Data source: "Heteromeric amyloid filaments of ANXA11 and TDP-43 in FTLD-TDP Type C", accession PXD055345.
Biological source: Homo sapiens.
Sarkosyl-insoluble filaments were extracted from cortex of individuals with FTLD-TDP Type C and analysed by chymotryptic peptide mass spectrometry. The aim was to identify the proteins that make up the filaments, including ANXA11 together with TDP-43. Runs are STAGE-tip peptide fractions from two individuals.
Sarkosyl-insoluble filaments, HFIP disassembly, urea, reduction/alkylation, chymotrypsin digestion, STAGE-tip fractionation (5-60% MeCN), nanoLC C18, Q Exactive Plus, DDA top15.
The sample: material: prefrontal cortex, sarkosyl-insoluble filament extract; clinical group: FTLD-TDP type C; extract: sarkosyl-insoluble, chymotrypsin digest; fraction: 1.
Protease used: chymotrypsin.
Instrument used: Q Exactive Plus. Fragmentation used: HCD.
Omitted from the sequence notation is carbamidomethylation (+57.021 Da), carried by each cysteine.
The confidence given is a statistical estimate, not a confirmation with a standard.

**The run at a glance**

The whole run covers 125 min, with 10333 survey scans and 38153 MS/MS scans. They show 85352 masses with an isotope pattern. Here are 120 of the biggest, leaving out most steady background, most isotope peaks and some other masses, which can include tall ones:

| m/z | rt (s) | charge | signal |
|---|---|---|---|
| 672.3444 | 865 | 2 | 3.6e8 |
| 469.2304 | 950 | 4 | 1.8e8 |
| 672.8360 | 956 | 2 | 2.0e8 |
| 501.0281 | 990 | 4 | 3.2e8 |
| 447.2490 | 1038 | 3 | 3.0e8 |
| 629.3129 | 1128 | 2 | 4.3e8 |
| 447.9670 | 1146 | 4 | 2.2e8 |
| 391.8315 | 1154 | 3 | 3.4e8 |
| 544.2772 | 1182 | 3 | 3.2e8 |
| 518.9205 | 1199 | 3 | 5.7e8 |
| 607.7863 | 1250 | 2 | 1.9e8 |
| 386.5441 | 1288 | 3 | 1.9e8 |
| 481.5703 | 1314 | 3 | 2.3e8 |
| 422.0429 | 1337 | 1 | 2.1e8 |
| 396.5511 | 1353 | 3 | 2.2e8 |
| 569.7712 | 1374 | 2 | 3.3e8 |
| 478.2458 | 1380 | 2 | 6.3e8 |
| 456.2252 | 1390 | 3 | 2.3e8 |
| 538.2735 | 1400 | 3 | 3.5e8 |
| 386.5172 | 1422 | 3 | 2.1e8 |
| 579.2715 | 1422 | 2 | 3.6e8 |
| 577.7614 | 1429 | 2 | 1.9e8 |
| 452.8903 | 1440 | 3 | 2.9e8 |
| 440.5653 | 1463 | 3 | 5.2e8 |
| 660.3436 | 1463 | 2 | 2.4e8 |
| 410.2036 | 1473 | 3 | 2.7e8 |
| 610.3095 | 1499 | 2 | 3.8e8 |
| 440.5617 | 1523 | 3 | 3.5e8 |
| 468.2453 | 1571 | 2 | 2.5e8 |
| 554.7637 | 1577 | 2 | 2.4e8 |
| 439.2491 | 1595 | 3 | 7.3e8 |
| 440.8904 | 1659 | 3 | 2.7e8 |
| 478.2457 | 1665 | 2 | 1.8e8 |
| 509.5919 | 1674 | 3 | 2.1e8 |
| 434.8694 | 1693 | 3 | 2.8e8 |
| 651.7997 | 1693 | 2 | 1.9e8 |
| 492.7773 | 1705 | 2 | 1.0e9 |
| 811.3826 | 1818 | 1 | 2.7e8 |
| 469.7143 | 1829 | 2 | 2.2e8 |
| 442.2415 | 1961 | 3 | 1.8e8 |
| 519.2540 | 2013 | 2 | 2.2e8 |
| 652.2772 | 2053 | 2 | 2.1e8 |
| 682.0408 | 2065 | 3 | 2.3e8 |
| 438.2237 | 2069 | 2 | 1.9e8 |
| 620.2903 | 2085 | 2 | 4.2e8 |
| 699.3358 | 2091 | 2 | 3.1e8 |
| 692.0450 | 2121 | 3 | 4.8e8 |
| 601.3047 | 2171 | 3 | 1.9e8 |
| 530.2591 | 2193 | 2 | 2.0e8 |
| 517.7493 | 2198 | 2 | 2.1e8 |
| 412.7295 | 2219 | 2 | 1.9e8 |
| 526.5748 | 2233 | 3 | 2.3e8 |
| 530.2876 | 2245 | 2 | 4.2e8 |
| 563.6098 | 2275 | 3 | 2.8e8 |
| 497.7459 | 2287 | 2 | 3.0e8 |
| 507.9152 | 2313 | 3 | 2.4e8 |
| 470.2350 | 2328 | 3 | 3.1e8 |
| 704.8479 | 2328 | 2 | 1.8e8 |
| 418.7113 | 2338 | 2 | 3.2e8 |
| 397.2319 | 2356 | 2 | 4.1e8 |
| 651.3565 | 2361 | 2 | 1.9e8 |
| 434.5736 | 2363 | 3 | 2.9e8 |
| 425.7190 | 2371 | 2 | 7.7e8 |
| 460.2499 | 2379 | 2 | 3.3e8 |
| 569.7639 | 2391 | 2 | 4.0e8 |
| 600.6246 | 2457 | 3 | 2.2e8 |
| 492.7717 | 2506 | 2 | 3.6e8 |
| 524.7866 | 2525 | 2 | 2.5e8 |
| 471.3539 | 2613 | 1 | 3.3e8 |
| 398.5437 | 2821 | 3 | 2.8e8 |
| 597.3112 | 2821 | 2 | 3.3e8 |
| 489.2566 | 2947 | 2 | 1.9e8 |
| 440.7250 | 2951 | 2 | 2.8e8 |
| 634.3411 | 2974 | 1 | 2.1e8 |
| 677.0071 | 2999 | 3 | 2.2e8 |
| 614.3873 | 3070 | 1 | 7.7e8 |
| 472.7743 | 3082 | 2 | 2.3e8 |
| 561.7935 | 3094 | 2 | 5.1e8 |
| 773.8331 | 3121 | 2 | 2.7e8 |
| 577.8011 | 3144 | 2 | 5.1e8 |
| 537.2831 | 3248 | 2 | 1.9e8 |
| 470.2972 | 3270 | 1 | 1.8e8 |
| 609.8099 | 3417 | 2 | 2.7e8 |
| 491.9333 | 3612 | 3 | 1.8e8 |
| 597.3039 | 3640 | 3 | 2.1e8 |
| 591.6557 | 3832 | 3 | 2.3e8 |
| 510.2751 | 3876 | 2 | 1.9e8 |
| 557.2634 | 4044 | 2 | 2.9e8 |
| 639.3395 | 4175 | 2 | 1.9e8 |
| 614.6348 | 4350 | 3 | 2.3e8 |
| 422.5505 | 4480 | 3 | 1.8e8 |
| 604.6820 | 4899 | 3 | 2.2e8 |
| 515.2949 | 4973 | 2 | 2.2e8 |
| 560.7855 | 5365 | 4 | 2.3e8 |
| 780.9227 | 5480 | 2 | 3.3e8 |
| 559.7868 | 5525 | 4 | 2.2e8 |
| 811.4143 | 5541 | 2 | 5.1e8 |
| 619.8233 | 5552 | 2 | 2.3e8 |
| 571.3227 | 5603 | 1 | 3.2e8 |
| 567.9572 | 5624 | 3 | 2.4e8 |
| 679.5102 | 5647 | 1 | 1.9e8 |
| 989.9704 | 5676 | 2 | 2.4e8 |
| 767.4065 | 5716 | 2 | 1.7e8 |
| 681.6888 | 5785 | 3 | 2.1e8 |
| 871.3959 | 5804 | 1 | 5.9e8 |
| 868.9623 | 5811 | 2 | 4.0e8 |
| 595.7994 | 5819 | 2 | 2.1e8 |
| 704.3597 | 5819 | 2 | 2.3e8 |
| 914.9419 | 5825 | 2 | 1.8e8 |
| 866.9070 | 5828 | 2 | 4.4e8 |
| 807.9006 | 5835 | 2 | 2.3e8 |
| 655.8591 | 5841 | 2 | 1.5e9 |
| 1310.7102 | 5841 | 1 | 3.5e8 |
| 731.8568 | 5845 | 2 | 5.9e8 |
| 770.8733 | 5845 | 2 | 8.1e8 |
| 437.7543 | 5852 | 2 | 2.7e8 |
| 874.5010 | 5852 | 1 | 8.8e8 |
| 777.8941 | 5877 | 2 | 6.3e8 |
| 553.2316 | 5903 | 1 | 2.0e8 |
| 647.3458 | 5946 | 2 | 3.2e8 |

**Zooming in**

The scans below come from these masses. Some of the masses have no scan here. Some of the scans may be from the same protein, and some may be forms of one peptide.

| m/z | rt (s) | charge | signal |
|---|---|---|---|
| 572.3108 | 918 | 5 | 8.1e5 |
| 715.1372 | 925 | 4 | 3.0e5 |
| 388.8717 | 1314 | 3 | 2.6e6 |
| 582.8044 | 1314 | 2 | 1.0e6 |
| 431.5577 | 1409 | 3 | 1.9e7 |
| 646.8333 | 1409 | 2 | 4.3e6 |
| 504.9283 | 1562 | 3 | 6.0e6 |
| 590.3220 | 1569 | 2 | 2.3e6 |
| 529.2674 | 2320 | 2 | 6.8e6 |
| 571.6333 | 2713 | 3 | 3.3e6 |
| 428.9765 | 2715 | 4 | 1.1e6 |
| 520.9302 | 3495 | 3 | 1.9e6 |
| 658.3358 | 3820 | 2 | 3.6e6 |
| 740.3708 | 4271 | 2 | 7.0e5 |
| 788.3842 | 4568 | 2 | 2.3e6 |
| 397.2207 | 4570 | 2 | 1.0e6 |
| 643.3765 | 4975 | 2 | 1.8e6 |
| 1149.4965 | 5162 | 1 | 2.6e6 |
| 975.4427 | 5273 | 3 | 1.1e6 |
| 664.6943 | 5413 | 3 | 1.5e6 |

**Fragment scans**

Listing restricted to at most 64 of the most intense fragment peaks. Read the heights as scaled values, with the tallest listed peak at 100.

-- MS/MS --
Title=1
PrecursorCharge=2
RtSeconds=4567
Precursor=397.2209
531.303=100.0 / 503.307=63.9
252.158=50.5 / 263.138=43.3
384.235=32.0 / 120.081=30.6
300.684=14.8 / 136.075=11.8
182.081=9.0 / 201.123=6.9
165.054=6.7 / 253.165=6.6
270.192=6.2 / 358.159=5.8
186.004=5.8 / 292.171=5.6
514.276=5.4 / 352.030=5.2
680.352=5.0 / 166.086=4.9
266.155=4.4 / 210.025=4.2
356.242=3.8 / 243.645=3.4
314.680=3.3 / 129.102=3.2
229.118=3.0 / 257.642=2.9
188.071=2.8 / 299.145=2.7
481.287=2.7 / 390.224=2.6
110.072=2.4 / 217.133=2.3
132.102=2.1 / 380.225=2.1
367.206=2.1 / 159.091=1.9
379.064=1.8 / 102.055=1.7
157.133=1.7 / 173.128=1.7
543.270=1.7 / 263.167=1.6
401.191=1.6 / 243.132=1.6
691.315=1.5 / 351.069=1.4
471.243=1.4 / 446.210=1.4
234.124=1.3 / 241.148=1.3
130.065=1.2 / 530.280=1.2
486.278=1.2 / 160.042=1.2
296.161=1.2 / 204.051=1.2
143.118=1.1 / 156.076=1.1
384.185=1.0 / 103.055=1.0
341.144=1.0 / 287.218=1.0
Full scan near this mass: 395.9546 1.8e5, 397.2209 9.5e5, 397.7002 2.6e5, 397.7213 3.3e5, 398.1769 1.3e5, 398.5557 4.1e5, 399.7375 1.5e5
Sequence: none found

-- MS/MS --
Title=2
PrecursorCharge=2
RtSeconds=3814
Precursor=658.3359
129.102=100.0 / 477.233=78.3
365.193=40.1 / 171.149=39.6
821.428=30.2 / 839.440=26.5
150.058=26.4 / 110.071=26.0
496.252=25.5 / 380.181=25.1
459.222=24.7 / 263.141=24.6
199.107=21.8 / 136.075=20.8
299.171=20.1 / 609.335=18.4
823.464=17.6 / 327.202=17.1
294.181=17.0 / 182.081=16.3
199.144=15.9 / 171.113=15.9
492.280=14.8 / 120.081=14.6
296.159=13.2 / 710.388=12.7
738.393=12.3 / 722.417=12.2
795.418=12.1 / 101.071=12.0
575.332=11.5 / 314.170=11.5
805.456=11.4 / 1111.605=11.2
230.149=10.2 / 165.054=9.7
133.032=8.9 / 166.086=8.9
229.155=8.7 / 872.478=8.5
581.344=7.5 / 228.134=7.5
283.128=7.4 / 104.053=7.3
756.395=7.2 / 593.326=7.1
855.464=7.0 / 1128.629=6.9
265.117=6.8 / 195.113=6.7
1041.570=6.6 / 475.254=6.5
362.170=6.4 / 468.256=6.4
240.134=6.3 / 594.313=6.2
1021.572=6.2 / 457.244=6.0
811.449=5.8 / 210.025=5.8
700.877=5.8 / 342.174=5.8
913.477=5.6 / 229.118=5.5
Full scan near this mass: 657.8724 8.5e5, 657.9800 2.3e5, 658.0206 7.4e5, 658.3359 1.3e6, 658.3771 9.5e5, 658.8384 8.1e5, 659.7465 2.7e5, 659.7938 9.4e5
Sequence: INHPLYTPPTY
Estimated probability: 99%
Competing matches: none found
Protein: Very-long-chain enoyl-CoA reductase (TECR, Q9NZ01)
Assigned peaks: y1 +Y = 182.081, y2 +T = 283.128, y3 +P = 380.181, y4 +P = 477.233, b2 +IN = 228.134, b3 +H = 365.193, b5 +PL = 575.332, b6 +Y = 738.393, b7 +T = 839.440, y2-H2O = 265.117, y3-H2O = 362.170, y4-H2O = 459.222, b7-H2O = 821.428, a7 = 811.449, int TPP = 296.159, int PLYT = 475.254, Imm-H = 110.071, Imm-Y = 136.075
Likely also present: IGSTHILTPTKF (2+, m/z 657.87): y1 = 166.086, b2 = 171.113, y2 = 294.181, y4 = 492.280, b5 = 496.252, y5 = 593.326, b6 = 609.335, b7 = 722.417, b8 = 823.464, b10 = 1021.572

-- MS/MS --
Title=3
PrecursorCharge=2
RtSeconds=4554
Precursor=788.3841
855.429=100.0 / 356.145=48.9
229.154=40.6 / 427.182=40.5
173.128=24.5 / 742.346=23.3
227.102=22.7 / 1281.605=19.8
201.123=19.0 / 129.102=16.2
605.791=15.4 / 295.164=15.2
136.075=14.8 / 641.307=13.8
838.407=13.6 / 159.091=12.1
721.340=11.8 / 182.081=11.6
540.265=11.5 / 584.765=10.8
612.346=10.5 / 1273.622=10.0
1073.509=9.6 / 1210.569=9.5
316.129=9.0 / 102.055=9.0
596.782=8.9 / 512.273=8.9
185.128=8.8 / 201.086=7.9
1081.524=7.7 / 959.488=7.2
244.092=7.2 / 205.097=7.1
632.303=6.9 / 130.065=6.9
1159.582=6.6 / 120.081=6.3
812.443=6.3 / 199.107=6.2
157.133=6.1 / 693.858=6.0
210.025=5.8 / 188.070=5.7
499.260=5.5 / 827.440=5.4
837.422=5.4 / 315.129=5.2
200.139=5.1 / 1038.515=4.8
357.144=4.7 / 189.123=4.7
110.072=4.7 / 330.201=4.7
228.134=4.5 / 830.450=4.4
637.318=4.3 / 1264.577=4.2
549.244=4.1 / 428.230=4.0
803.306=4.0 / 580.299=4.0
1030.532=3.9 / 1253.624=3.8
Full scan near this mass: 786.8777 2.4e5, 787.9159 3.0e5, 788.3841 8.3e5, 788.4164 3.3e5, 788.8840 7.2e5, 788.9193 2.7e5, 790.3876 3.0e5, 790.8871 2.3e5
Sequence: QDVRNEIPEEALY
Estimated probability: 99%
Competing matches: none found
Protein: Plasma membrane calcium-transporting ATPase 1 (ATP2B1, P20020)
Assigned peaks: y1 +Y = 182.081, y2 +L = 295.164, y6 = 721.340, b2 +QD = 244.092, b4 +VR = 499.260, b6 +NE = 742.346, b7 +I = 855.429, b9 +PE = 1081.524, b10 +E = 1210.569, b10 2+ = 605.791, b11 +A = 1281.605, b11 2+ = 641.307, b7-H2O = 837.422, b7-NH3 = 838.407, b10-H2O 2+ = 596.782, b11-NH3 = 1264.577, b11-H2O 2+ = 632.303, a7 = 827.440, int PEE = 356.145, int PEEA = 427.182, int PEEAL = 540.265, Imm-E = 102.055, Imm-Y = 136.075

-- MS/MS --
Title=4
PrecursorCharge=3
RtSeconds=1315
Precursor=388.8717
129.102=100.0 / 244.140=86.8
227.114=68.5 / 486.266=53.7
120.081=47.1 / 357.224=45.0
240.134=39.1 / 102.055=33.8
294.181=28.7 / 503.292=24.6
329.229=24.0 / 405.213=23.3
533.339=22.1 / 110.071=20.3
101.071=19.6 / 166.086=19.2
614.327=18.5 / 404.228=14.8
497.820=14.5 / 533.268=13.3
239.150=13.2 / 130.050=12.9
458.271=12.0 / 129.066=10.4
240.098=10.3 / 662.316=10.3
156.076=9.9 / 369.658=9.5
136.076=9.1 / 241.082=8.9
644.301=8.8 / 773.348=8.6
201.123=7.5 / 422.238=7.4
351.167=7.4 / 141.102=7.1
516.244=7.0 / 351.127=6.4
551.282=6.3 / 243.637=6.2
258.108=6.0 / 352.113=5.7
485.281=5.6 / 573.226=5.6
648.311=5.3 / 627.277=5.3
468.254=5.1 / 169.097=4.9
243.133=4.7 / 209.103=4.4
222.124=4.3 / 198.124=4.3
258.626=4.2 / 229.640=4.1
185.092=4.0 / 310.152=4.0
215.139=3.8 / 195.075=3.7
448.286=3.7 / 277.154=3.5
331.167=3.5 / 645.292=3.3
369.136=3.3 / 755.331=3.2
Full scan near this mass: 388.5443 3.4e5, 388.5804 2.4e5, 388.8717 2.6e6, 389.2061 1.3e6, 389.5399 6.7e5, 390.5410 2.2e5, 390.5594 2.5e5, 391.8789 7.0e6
Sequence: SRIEQEQKF
Estimated probability: 99%
Competing matches: none found
Protein: Plasma membrane calcium-transporting ATPase 1 (ATP2B1, P20020) (or a close relative)
Assigned peaks: y1 +F = 166.086, y2 +K = 294.181, y3 +Q = 422.238, y4 +E = 551.282, b2 +SR = 244.140, b3 +I = 357.224, b4 +E = 486.266, b4 2+ = 243.637, b5 +Q = 614.327, y2-NH3 = 277.154, y3-H2O = 404.228, y3-NH3 = 405.213, y4-H2O = 533.268, y5-NH3 = 662.316, y5-H2O 2+ = 331.167, b2-NH3 = 227.114, b4-H2O = 468.254, a3 = 329.229, a4 = 458.271, int IE-CO = 215.139, int EQ-H2O = 240.098, int IE = 243.133, int EQ = 258.108, Imm-Q = 101.071, Imm-E = 102.055, Imm-F = 120.081

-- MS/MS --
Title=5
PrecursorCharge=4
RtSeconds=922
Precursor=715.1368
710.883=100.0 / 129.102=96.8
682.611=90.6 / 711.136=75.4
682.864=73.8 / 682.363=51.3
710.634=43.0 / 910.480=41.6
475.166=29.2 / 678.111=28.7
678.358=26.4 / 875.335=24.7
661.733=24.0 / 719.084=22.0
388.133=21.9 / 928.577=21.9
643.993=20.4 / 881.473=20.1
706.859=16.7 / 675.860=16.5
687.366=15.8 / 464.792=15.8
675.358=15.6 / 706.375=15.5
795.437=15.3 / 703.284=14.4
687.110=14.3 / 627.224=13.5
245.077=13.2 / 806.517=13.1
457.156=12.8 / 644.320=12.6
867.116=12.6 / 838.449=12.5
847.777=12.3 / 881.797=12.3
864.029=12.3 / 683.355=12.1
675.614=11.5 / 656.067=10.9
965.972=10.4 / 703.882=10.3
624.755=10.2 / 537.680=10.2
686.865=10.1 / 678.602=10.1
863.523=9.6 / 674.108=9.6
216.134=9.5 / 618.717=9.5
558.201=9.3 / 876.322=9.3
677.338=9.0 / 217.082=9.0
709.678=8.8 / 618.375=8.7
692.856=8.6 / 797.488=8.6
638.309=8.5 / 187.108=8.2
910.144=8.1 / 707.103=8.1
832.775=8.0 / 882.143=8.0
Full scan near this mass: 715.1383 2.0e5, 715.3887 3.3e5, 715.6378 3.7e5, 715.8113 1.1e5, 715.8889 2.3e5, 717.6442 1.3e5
Sequence: KSEEGGDGDEKDKKKANLPKKEKSVL
Estimated probability: 90%
Competing matches: none found
Protein: Plasma membrane calcium-transporting ATPase 1 (ATP2B1, P20020)
Assigned peaks: y8 = 928.577, y8 2+ = 464.792, y14 3+ = 537.680, y15 2+ +D = 863.523, y16 3+ +K = 618.717, y17 3+ +E = 661.733, y19 3+ +GD = 719.084, y22 3+ +GGD = 795.437, y23 3+ +E = 838.449, y24 3+ +E = 881.473, y25 3+ +S = 910.480, b2 +KS = 216.134, b7 = 703.284, b9 +GD = 875.335, b18 3+ = 643.993, y14-NH3 2+ = 797.488, precursor-H2O 4+ = 710.634, precursor-NH3 4+ = 710.883, precursor-NH3 4+ iso1 = 711.136, y15 2+ iso1 = 864.029

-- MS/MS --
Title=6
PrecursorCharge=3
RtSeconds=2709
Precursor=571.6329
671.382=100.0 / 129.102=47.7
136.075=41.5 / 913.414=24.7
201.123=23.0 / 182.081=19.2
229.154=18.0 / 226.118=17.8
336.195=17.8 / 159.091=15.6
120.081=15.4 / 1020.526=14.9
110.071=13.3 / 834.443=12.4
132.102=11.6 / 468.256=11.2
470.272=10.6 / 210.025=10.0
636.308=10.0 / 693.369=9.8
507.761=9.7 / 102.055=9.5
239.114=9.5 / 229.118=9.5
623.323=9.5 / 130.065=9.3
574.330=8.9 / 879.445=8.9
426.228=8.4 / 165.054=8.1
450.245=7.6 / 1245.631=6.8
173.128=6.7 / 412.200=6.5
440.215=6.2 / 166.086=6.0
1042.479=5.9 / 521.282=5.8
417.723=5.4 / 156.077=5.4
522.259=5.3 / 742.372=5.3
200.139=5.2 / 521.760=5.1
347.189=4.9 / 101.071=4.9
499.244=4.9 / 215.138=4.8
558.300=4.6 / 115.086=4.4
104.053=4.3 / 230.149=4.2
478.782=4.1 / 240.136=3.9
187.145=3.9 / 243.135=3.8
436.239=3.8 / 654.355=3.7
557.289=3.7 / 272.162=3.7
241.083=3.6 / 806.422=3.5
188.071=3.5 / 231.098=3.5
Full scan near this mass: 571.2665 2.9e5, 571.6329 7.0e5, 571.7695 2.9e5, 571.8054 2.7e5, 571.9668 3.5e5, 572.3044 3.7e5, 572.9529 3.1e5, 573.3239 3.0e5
Sequence: TKTHPQWYPARQSL
Estimated probability: 99%
Competing matches: none found
Protein: Very-long-chain enoyl-CoA reductase (TECR, Q9NZ01)
Assigned peaks: y1 +L = 132.102, y3 +QS = 347.189, y5 +AR = 574.330, y6 +P = 671.382, y6 2+ = 336.195, y7 +Y = 834.443, y7 2+ = 417.723, y8 +W = 1020.526, y10 +PQ = 1245.631, y10 2+ = 623.323, y12 2+ +TH = 742.372, y13 2+ +K = 806.422, b2 +TK = 230.149, b4 +TH = 468.256, b6 +PQ = 693.369, b7 +W = 879.445, b8 2+ +Y = 521.760, y2-H2O = 201.123, y6-NH3 = 654.355, b4-H2O = 450.245, b4-NH3 2+ = 226.118, int TH = 239.114, int PQW = 412.200, Imm-Q = 101.071, Imm-H = 110.071, Imm-Y = 136.075, Imm-W = 159.091, b8 2+ iso1 = 522.259

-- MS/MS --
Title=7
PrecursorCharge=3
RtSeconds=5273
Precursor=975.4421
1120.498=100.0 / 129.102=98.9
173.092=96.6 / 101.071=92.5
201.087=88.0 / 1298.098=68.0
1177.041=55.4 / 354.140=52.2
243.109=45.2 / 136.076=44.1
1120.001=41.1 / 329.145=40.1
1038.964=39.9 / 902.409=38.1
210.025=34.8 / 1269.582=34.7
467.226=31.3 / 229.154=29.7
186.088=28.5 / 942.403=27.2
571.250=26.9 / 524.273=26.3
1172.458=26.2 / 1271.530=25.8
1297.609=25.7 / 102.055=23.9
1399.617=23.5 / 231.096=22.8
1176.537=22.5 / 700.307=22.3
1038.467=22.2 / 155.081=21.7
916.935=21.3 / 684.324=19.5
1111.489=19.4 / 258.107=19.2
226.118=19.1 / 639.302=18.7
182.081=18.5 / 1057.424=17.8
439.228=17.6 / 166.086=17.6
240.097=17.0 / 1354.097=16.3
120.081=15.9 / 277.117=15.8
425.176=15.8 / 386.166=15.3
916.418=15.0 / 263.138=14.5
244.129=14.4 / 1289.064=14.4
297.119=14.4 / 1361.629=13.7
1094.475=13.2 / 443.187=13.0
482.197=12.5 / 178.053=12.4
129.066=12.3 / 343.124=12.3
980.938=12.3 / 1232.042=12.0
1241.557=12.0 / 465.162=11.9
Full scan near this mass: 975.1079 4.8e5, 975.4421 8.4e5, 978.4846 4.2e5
Sequence: AEQGGQIYDEGYLVKVDDSSEDKTEF as its M+2 isotope
Estimated probability: 99%
Competing matches: none found
Protein: Alanine--tRNA ligase, cytoplasmic (AARS1, P49588)
Assigned peaks: y1 +F = 166.086, y4 +KTE = 524.273, y5 +D = 639.302, y8 +SSE = 942.403, y9 +D = 1057.424, y10 +D = 1172.458, y11 +V = 1271.530, y12 +K = 1399.617, y12 2+ = 700.307, y16 2+ = 916.418, y17 2+ +E = 980.938, y18 2+ +D = 1038.467, y19 2+ +Y = 1120.001, y20 2+ +I = 1176.537, y23 2+ +GGQ = 1297.609, y24 2+ +Q = 1361.629, b2 +AE = 201.087, b3 +Q = 329.145, b4 +G = 386.166, b5 +G = 443.187, b6 +Q = 571.250, b7 +I = 684.324, y2-H2O = 277.117, y19-NH3 2+ = 1111.489, y21-NH3 2+ = 1232.042, y23-NH3 2+ = 1289.064, b5-H2O = 425.176, a2 = 173.092, int QG = 186.088, int TE = 231.096, int EQ-H2O = 240.097, int QGG = 243.109, int DK = 244.129, int EQ = 258.107, int YDEG = 465.162, Imm-Q = 101.071, Imm-E = 102.055, Imm-F = 120.081, Imm-Y = 136.076, y18 2+ iso1 = 1038.964, y19 2+ iso1 = 1120.498, y20 2+ iso1 = 1177.041

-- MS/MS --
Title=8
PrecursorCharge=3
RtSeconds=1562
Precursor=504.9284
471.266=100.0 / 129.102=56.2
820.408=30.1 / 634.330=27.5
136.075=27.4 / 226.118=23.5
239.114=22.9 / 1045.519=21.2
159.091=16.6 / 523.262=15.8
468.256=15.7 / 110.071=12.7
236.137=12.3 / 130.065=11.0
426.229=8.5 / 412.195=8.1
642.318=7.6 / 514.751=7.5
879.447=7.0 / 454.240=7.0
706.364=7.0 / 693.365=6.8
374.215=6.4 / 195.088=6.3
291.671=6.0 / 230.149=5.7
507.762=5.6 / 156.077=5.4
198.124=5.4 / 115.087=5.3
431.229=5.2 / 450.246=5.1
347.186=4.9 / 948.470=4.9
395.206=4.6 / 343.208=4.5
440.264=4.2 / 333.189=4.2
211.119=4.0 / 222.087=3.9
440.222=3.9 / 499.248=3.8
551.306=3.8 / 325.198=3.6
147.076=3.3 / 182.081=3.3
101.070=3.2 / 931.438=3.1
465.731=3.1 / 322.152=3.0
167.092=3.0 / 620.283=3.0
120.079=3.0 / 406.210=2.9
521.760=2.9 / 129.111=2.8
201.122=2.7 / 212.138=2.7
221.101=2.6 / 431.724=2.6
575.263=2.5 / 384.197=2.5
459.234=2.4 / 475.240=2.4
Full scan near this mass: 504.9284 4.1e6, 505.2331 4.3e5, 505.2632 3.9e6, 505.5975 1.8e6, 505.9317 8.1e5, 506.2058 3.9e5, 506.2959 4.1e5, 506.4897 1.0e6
Against scan 6, this peptide measures about 200.11 Da lighter. Recurring here: scan 6's b2, b4, b6, b7 and b8 2+. Shifted by that mass, divided by the ion's charge: scan 6's y3 to 147.076 (y1 here), y5 to 374.215 (y3 here), y6 to 471.266 (y4 here), y6 2+ to 236.137 (y4 2+ here), y7 to 634.330 (y5 here).
Sequence: TKTHPQWYPARQ
Estimated probability: 99%
Competing matches: none found
Protein: Very-long-chain enoyl-CoA reductase (TECR, Q9NZ01)
Assigned peaks: y1 +Q = 147.076, y3 +AR = 374.215, y4 +P = 471.266, y4 2+ = 236.137, y5 +Y = 634.330, y6 +W = 820.408, y7 +Q = 948.470, y8 +P = 1045.519, y8 2+ = 523.262, y10 2+ +TH = 642.318, y11 2+ +K = 706.364, b2 +TK = 230.149, b4 +TH = 468.256, b6 +PQ = 693.365, b6 2+ = 347.186, b7 +W = 879.447, b7 2+ = 440.222, b8 2+ +Y = 521.760, y4-NH3 = 454.240, y7-NH3 = 931.438, y8-NH3 2+ = 514.751, b2-H2O = 212.138, b4-H2O = 450.246, b4-NH3 2+ = 226.118, a4 = 440.264, precursor-NH3 3+ = 499.248, int TH-CO = 211.119, int TH-H2O = 221.101, int TH = 239.114, int PAR = 325.198, int PQW = 412.195, int PQWY = 575.263, Imm-Q = 101.070, Imm-H = 110.071, Imm-Y = 136.075, Imm-W = 159.091

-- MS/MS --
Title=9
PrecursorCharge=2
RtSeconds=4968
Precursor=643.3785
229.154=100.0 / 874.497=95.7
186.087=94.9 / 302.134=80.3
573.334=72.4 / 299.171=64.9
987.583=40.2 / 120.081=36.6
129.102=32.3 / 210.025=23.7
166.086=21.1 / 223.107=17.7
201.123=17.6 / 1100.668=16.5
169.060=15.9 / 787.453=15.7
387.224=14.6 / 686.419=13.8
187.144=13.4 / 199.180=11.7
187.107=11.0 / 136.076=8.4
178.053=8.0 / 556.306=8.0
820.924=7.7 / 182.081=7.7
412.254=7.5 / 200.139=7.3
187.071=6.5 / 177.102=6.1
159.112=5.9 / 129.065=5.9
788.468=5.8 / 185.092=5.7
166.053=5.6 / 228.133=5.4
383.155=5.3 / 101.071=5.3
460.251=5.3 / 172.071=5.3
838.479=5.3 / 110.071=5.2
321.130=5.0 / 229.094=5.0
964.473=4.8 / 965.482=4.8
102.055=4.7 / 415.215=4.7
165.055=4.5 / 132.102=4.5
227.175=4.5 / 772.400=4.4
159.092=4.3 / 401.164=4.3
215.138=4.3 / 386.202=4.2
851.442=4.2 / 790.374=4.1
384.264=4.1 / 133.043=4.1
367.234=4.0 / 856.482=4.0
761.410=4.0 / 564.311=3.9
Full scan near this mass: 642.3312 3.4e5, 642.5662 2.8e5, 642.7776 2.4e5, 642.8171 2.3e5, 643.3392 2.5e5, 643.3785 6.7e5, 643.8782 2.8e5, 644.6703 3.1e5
Sequence: GQLISTIPTSRL
Estimated probability: 99%
Competing matches: none found
Protein: Plasma membrane calcium-transporting ATPase 1 (ATP2B1, P20020)
Assigned peaks: y1 +L = 132.102, y5 = 573.334, y6 +I = 686.419, y8 +ST = 874.497, y9 +I = 987.583, y10 +L = 1100.668, b2 +GQ = 186.087, b3 +L = 299.171, b4 +I = 412.254, y5-NH3 = 556.306, y8-H2O = 856.482, b2-NH3 = 169.060, int TI-CO = 187.144, int LI-CO = 199.180, int IS = 201.123, int TI = 215.138, int LI = 227.175, Imm-Q = 101.071

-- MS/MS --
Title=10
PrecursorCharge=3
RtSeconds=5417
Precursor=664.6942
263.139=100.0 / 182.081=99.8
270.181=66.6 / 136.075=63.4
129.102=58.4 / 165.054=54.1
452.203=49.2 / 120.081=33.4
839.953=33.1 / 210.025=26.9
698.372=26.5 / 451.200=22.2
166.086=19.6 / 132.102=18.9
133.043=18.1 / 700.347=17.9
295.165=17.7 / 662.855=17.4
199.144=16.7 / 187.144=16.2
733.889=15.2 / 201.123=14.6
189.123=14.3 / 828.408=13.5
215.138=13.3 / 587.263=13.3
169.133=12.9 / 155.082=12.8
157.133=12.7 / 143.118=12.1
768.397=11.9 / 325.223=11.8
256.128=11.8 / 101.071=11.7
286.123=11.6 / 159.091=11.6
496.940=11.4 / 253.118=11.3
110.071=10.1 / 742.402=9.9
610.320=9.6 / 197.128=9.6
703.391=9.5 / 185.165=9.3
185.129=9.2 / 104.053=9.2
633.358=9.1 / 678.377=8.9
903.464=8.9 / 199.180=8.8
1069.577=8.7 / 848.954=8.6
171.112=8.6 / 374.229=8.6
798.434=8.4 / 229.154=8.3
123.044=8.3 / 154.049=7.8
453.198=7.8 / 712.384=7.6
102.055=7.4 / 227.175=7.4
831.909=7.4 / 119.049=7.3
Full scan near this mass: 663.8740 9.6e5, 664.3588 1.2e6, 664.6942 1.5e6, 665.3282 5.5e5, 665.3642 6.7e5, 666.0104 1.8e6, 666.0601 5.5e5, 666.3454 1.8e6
Sequence: KDEDVLQKLPVGTTATLY as its M+1 isotope
Estimated probability: 99%
Competing matches: none found
Protein: Very-long-chain enoyl-CoA reductase (TECR, Q9NZ01)
Assigned peaks: y1 +Y = 182.081, y2 +L = 295.165, b5 = 587.263, b6 +L = 700.347, b7 +Q = 828.408, b9 +KL = 1069.577, b11 2+ +PV = 633.358, b13 2+ +GT = 712.384, b15 2+ +TA = 798.434, b16 2+ +T = 848.954, b13-H2O 2+ = 703.391, b16-H2O 2+ = 839.953, Imm-Q = 101.071, Imm-E = 102.055, Imm-Y = 136.075

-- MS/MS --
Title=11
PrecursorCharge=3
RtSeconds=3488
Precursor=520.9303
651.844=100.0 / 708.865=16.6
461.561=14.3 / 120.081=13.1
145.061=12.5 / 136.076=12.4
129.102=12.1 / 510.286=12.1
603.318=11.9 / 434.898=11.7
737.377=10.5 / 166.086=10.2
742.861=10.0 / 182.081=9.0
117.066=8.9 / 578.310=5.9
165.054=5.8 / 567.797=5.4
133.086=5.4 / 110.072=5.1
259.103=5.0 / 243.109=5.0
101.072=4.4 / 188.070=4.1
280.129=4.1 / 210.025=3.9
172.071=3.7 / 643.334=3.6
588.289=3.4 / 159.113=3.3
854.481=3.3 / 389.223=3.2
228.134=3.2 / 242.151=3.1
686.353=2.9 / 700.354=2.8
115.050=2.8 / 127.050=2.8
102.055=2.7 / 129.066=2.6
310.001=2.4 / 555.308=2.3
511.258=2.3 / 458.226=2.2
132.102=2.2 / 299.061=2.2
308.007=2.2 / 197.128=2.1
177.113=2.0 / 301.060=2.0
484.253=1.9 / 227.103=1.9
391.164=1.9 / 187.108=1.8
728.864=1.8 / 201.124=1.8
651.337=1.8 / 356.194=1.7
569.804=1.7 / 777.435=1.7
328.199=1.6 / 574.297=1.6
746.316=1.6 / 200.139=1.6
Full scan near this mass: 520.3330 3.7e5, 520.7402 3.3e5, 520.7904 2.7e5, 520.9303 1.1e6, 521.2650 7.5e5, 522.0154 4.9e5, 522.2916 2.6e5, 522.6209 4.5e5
Sequence: SGNPADLERREAVF
Estimated probability: 99%
Competing matches: none found
Protein: Plasma membrane calcium-transporting ATPase 1 (ATP2B1, P20020)
Assigned peaks: y1 +F = 166.086, y6 = 777.435, y6 2+ = 389.223, y8 2+ +LE = 510.286, y9 2+ +D = 567.797, y10 2+ +A = 603.318, y11 2+ +P = 651.844, y11 3+ = 434.898, y12 2+ +N = 708.865, y13 2+ +G = 737.377, b2 +SG = 145.061, b3 +N = 259.103, y11-NH3 2+ = 643.334, y12-NH3 2+ = 700.354, y13-NH3 2+ = 728.864, b2-H2O = 127.050, a2 = 117.066, int GN = 172.071, Imm-E = 102.055, Imm-F = 120.081

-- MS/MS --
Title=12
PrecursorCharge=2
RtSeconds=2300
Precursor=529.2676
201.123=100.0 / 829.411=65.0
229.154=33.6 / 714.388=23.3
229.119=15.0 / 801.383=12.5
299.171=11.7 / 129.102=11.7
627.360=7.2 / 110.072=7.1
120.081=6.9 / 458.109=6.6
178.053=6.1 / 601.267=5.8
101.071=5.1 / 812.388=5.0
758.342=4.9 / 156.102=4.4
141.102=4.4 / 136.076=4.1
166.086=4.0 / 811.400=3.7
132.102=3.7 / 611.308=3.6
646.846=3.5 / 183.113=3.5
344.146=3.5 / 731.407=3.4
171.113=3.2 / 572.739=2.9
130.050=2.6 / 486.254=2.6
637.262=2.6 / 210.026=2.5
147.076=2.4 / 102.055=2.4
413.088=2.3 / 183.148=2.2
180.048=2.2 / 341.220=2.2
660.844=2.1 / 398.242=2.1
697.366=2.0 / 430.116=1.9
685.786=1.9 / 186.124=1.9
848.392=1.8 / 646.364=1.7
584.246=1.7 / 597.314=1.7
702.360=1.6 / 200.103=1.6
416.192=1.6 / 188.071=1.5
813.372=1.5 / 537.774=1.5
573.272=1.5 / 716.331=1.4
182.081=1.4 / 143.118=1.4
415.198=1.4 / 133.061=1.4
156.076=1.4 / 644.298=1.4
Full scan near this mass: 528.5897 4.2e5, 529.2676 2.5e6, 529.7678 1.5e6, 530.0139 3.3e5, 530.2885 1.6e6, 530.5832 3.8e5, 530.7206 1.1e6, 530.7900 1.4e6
Sequence: DIDSGRNAPL
Estimated probability: 99%
Competing matches: none found
Protein: Plasma membrane calcium-transporting ATPase 1 (ATP2B1, P20020) (or a close relative)
Assigned peaks: y1 +L = 132.102, y2 +P = 229.154, y6 = 627.360, y7 +S = 714.388, y8 +D = 829.411, b2 +DI = 229.119, b3 +D = 344.146, b6 +SGR = 644.298, b7 +N = 758.342, b8 2+ +A = 415.198, y7-NH3 = 697.366, y8-H2O = 811.400, y8-NH3 = 812.388, a2 = 201.123, int DSGR = 416.192

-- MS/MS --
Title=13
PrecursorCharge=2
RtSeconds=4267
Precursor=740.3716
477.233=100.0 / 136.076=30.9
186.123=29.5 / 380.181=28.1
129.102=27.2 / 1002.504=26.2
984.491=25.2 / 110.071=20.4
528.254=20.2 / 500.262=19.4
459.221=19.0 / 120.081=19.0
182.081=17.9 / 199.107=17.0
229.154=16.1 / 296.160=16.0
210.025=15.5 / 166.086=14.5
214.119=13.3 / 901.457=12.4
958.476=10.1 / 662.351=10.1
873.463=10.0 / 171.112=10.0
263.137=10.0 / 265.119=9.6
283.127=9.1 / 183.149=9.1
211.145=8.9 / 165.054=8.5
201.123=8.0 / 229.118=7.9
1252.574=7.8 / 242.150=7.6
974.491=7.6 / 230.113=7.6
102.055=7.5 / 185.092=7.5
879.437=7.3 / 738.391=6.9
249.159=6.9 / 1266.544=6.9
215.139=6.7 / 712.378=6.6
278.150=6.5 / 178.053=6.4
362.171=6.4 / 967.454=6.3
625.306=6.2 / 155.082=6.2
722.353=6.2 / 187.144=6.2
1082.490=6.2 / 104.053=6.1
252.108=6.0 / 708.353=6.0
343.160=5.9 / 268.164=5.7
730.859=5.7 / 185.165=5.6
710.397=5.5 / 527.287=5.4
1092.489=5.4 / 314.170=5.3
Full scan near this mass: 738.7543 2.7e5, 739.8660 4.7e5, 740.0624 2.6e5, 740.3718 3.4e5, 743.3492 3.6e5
Sequence: YINHPLYTPPTY as its M+1 isotope
Estimated probability: 99%
Competing matches: none found
Protein: Very-long-chain enoyl-CoA reductase (TECR, Q9NZ01)
Assigned peaks: y1 +Y = 182.081, y2 +T = 283.127, y3 +P = 380.181, y4 +P = 477.233, b4 = 528.254, b5 +P = 625.306, b6 +L = 738.391, b7 +Y = 901.457, b8 +T = 1002.504, y2-H2O = 265.119, y3-H2O = 362.171, y4-H2O = 459.221, b8-H2O = 984.491, a2 = 249.159, a4 = 500.262, a6 = 710.397, a7 = 873.463, precursor-H2O 2+ = 730.859, int TP-CO = 171.112, int PL-CO = 183.149, int TP = 199.107, int PL = 211.145, int NH = 252.108, int TPP-H2O = 278.150, int TPP = 296.160, Imm-H = 110.071, Imm-Y = 136.076

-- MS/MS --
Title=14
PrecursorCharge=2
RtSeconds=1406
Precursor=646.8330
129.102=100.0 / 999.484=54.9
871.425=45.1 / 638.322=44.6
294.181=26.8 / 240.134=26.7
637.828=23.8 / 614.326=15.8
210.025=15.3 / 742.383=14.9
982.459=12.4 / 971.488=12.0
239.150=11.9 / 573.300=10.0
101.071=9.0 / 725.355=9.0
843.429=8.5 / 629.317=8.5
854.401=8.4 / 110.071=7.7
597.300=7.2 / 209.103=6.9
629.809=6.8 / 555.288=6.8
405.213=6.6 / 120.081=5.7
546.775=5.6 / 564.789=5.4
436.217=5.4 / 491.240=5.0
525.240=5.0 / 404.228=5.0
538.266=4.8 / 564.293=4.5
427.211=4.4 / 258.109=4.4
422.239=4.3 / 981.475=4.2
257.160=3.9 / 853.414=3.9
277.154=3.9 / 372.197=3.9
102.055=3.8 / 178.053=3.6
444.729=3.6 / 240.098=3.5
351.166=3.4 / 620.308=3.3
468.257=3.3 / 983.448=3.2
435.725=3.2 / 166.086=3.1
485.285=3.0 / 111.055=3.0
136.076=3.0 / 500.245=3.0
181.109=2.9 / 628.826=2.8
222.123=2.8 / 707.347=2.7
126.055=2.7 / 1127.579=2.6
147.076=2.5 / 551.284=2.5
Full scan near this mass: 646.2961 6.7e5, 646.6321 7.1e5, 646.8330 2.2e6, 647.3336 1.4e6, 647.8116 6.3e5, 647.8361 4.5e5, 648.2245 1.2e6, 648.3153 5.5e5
Against scan 4, the neutral mass is about 128.06 Da heavier. Shared peaks include that scan's y1, y2, y3 and y4. Moved by the same mass: scan 4's b2 to 372.197 (b3 here), b3 to 485.285 (b4 here), b4 to 614.326 (b5 here), b5 to 742.383 (b6 here).
Sequence: QSRIEQEQKF
Estimated probability: 99%
Competing matches: none found
Protein: Plasma membrane calcium-transporting ATPase 1 (ATP2B1, P20020) (or a close relative)
Assigned peaks: y1 +F = 166.086, y2 +K = 294.181, y3 +Q = 422.239, y4 +E = 551.284, b3 +QSR = 372.197, b4 +I = 485.285, b5 +E = 614.326, b6 +Q = 742.383, b7 +E = 871.425, b7 2+ = 436.217, b8 +Q = 999.484, b8 2+ = 500.245, b9 +K = 1127.579, b9 2+ = 564.293, y2-NH3 = 277.154, y3-H2O = 404.228, y3-NH3 = 405.213, b4-NH3 = 468.257, b5-NH3 = 597.300, b6-NH3 = 725.355, b7-H2O = 853.414, b7-NH3 = 854.401, b7-H2O 2+ = 427.211, b8-H2O = 981.475, b8-NH3 = 982.459, b8-H2O 2+ = 491.240, b9-H2O 2+ = 555.288, a1 = 101.071, a7 = 843.429, a8 = 971.488, precursor-H2O 2+ = 637.828, precursor-NH3 2+ = 638.322, int EQ-H2O = 240.098, int QK = 257.160, int EQ = 258.109, Imm-E = 102.055, Imm-F = 120.081

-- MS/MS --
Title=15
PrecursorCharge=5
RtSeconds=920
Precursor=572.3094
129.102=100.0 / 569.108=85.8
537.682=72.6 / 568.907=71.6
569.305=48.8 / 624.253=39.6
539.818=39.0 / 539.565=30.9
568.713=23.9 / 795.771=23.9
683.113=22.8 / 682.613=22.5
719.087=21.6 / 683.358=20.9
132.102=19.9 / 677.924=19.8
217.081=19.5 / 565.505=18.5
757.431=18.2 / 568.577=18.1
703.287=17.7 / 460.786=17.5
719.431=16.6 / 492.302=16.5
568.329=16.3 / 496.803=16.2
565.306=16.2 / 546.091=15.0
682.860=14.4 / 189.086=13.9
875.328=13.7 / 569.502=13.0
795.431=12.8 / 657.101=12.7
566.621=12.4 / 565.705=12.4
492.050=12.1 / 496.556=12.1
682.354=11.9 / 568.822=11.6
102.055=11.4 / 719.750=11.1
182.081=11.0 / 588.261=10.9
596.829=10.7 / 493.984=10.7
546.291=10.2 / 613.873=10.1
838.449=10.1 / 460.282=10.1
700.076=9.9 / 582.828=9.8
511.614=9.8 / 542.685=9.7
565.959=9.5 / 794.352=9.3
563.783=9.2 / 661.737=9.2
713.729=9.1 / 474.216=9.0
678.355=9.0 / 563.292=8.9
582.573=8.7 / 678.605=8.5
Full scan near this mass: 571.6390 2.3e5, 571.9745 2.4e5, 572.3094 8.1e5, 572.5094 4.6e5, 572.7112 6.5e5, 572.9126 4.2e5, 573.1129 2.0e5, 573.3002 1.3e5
Same neutral mass as scan 5, at another charge and at about the same time. Shared peaks include that scan's b7, b9, y14 3+, y17 3+, y19 3+, y22 3+ and y23 3+.
Sequence: KSEEGGDGDEKDKKKANLPKKEKSVL
Estimated probability: 90%
Competing matches: none found
Protein: Plasma membrane calcium-transporting ATPase 1 (ATP2B1, P20020)
Assigned peaks: y1 +L = 132.102, y11 2+ = 613.873, y12 2+ +K = 677.924, y14 3+ +KK = 537.682, y17 3+ +EKD = 661.737, y18 3+ +D = 700.076, y19 3+ +G = 719.087, y20 3+ +D = 757.431, y22 3+ +GG = 795.431, y23 3+ +E = 838.449, b4 = 474.216, b6 +GG = 588.261, b7 +D = 703.287, b9 +GD = 875.328, b12 2+ +EKD = 624.253, precursor-H2O 5+ = 568.713, precursor-NH3 5+ = 568.907, Imm-E = 102.055, precursor-NH3 5+ iso1 = 569.108, precursor-NH3 5+ iso2 = 569.305, precursor-NH3 5+ iso3 = 569.502, y22 3+ iso1 = 795.771

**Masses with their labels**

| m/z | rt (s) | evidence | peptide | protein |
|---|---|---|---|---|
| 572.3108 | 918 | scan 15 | KSEEGGDGDEKDKKKANLPKKEKSVL | ATP2B1 |
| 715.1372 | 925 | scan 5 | KSEEGGDGDEKDKKKANLPKKEKSVL | ATP2B1 |
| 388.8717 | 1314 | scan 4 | SRIEQEQKF | ATP2B1 (or a close relative) |
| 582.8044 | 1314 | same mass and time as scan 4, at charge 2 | SRIEQEQKF | ATP2B1 (or a close relative) |
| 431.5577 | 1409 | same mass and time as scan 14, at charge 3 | QSRIEQEQKF | ATP2B1 (or a close relative) |
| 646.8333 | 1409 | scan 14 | QSRIEQEQKF | ATP2B1 (or a close relative) |
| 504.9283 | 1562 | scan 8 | TKTHPQWYPARQ | TECR |
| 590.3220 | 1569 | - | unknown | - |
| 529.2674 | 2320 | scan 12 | DIDSGRNAPL | ATP2B1 (or a close relative) |
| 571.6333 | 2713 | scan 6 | TKTHPQWYPARQSL | TECR |
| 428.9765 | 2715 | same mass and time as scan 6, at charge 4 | TKTHPQWYPARQSL | TECR |
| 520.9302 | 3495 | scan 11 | SGNPADLERREAVF | ATP2B1 |
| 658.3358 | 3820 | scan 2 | INHPLYTPPTY | TECR |
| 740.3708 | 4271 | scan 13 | YINHPLYTPPTY as its M+1 isotope | TECR |
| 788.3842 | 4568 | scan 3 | QDVRNEIPEEALY | ATP2B1 |
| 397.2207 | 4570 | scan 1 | unknown | - |
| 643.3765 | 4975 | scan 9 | GQLISTIPTSRL | ATP2B1 |
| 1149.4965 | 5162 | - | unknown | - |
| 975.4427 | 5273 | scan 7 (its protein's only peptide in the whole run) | AEQGGQIYDEGYLVKVDDSSEDKTEF as its M+2 isotope | AARS1 (rests on one peptide) |
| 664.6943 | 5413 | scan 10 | KDEDVLQKLPVGTTATLY as its M+1 isotope | TECR |

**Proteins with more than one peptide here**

- Scans 2, 6, 8, 10 and 13: 5 peptides of Very-long-chain enoyl-CoA reductase (TECR, Q9NZ01). These scans cover residues 37-50, 60-77 and 178-189 of its 308 residues.
- Scans 3, 4, 5, 9, 11, 12, 14 and 15: 7 peptides of Plasma membrane calcium-transporting ATPase 1 (ATP2B1, P20020). These scans cover residues 72-85, 185-194, 337-362, 561-573, 955-964 and 1055-1066 of its 1220 residues. 3 of the peptides could also come from a close relative.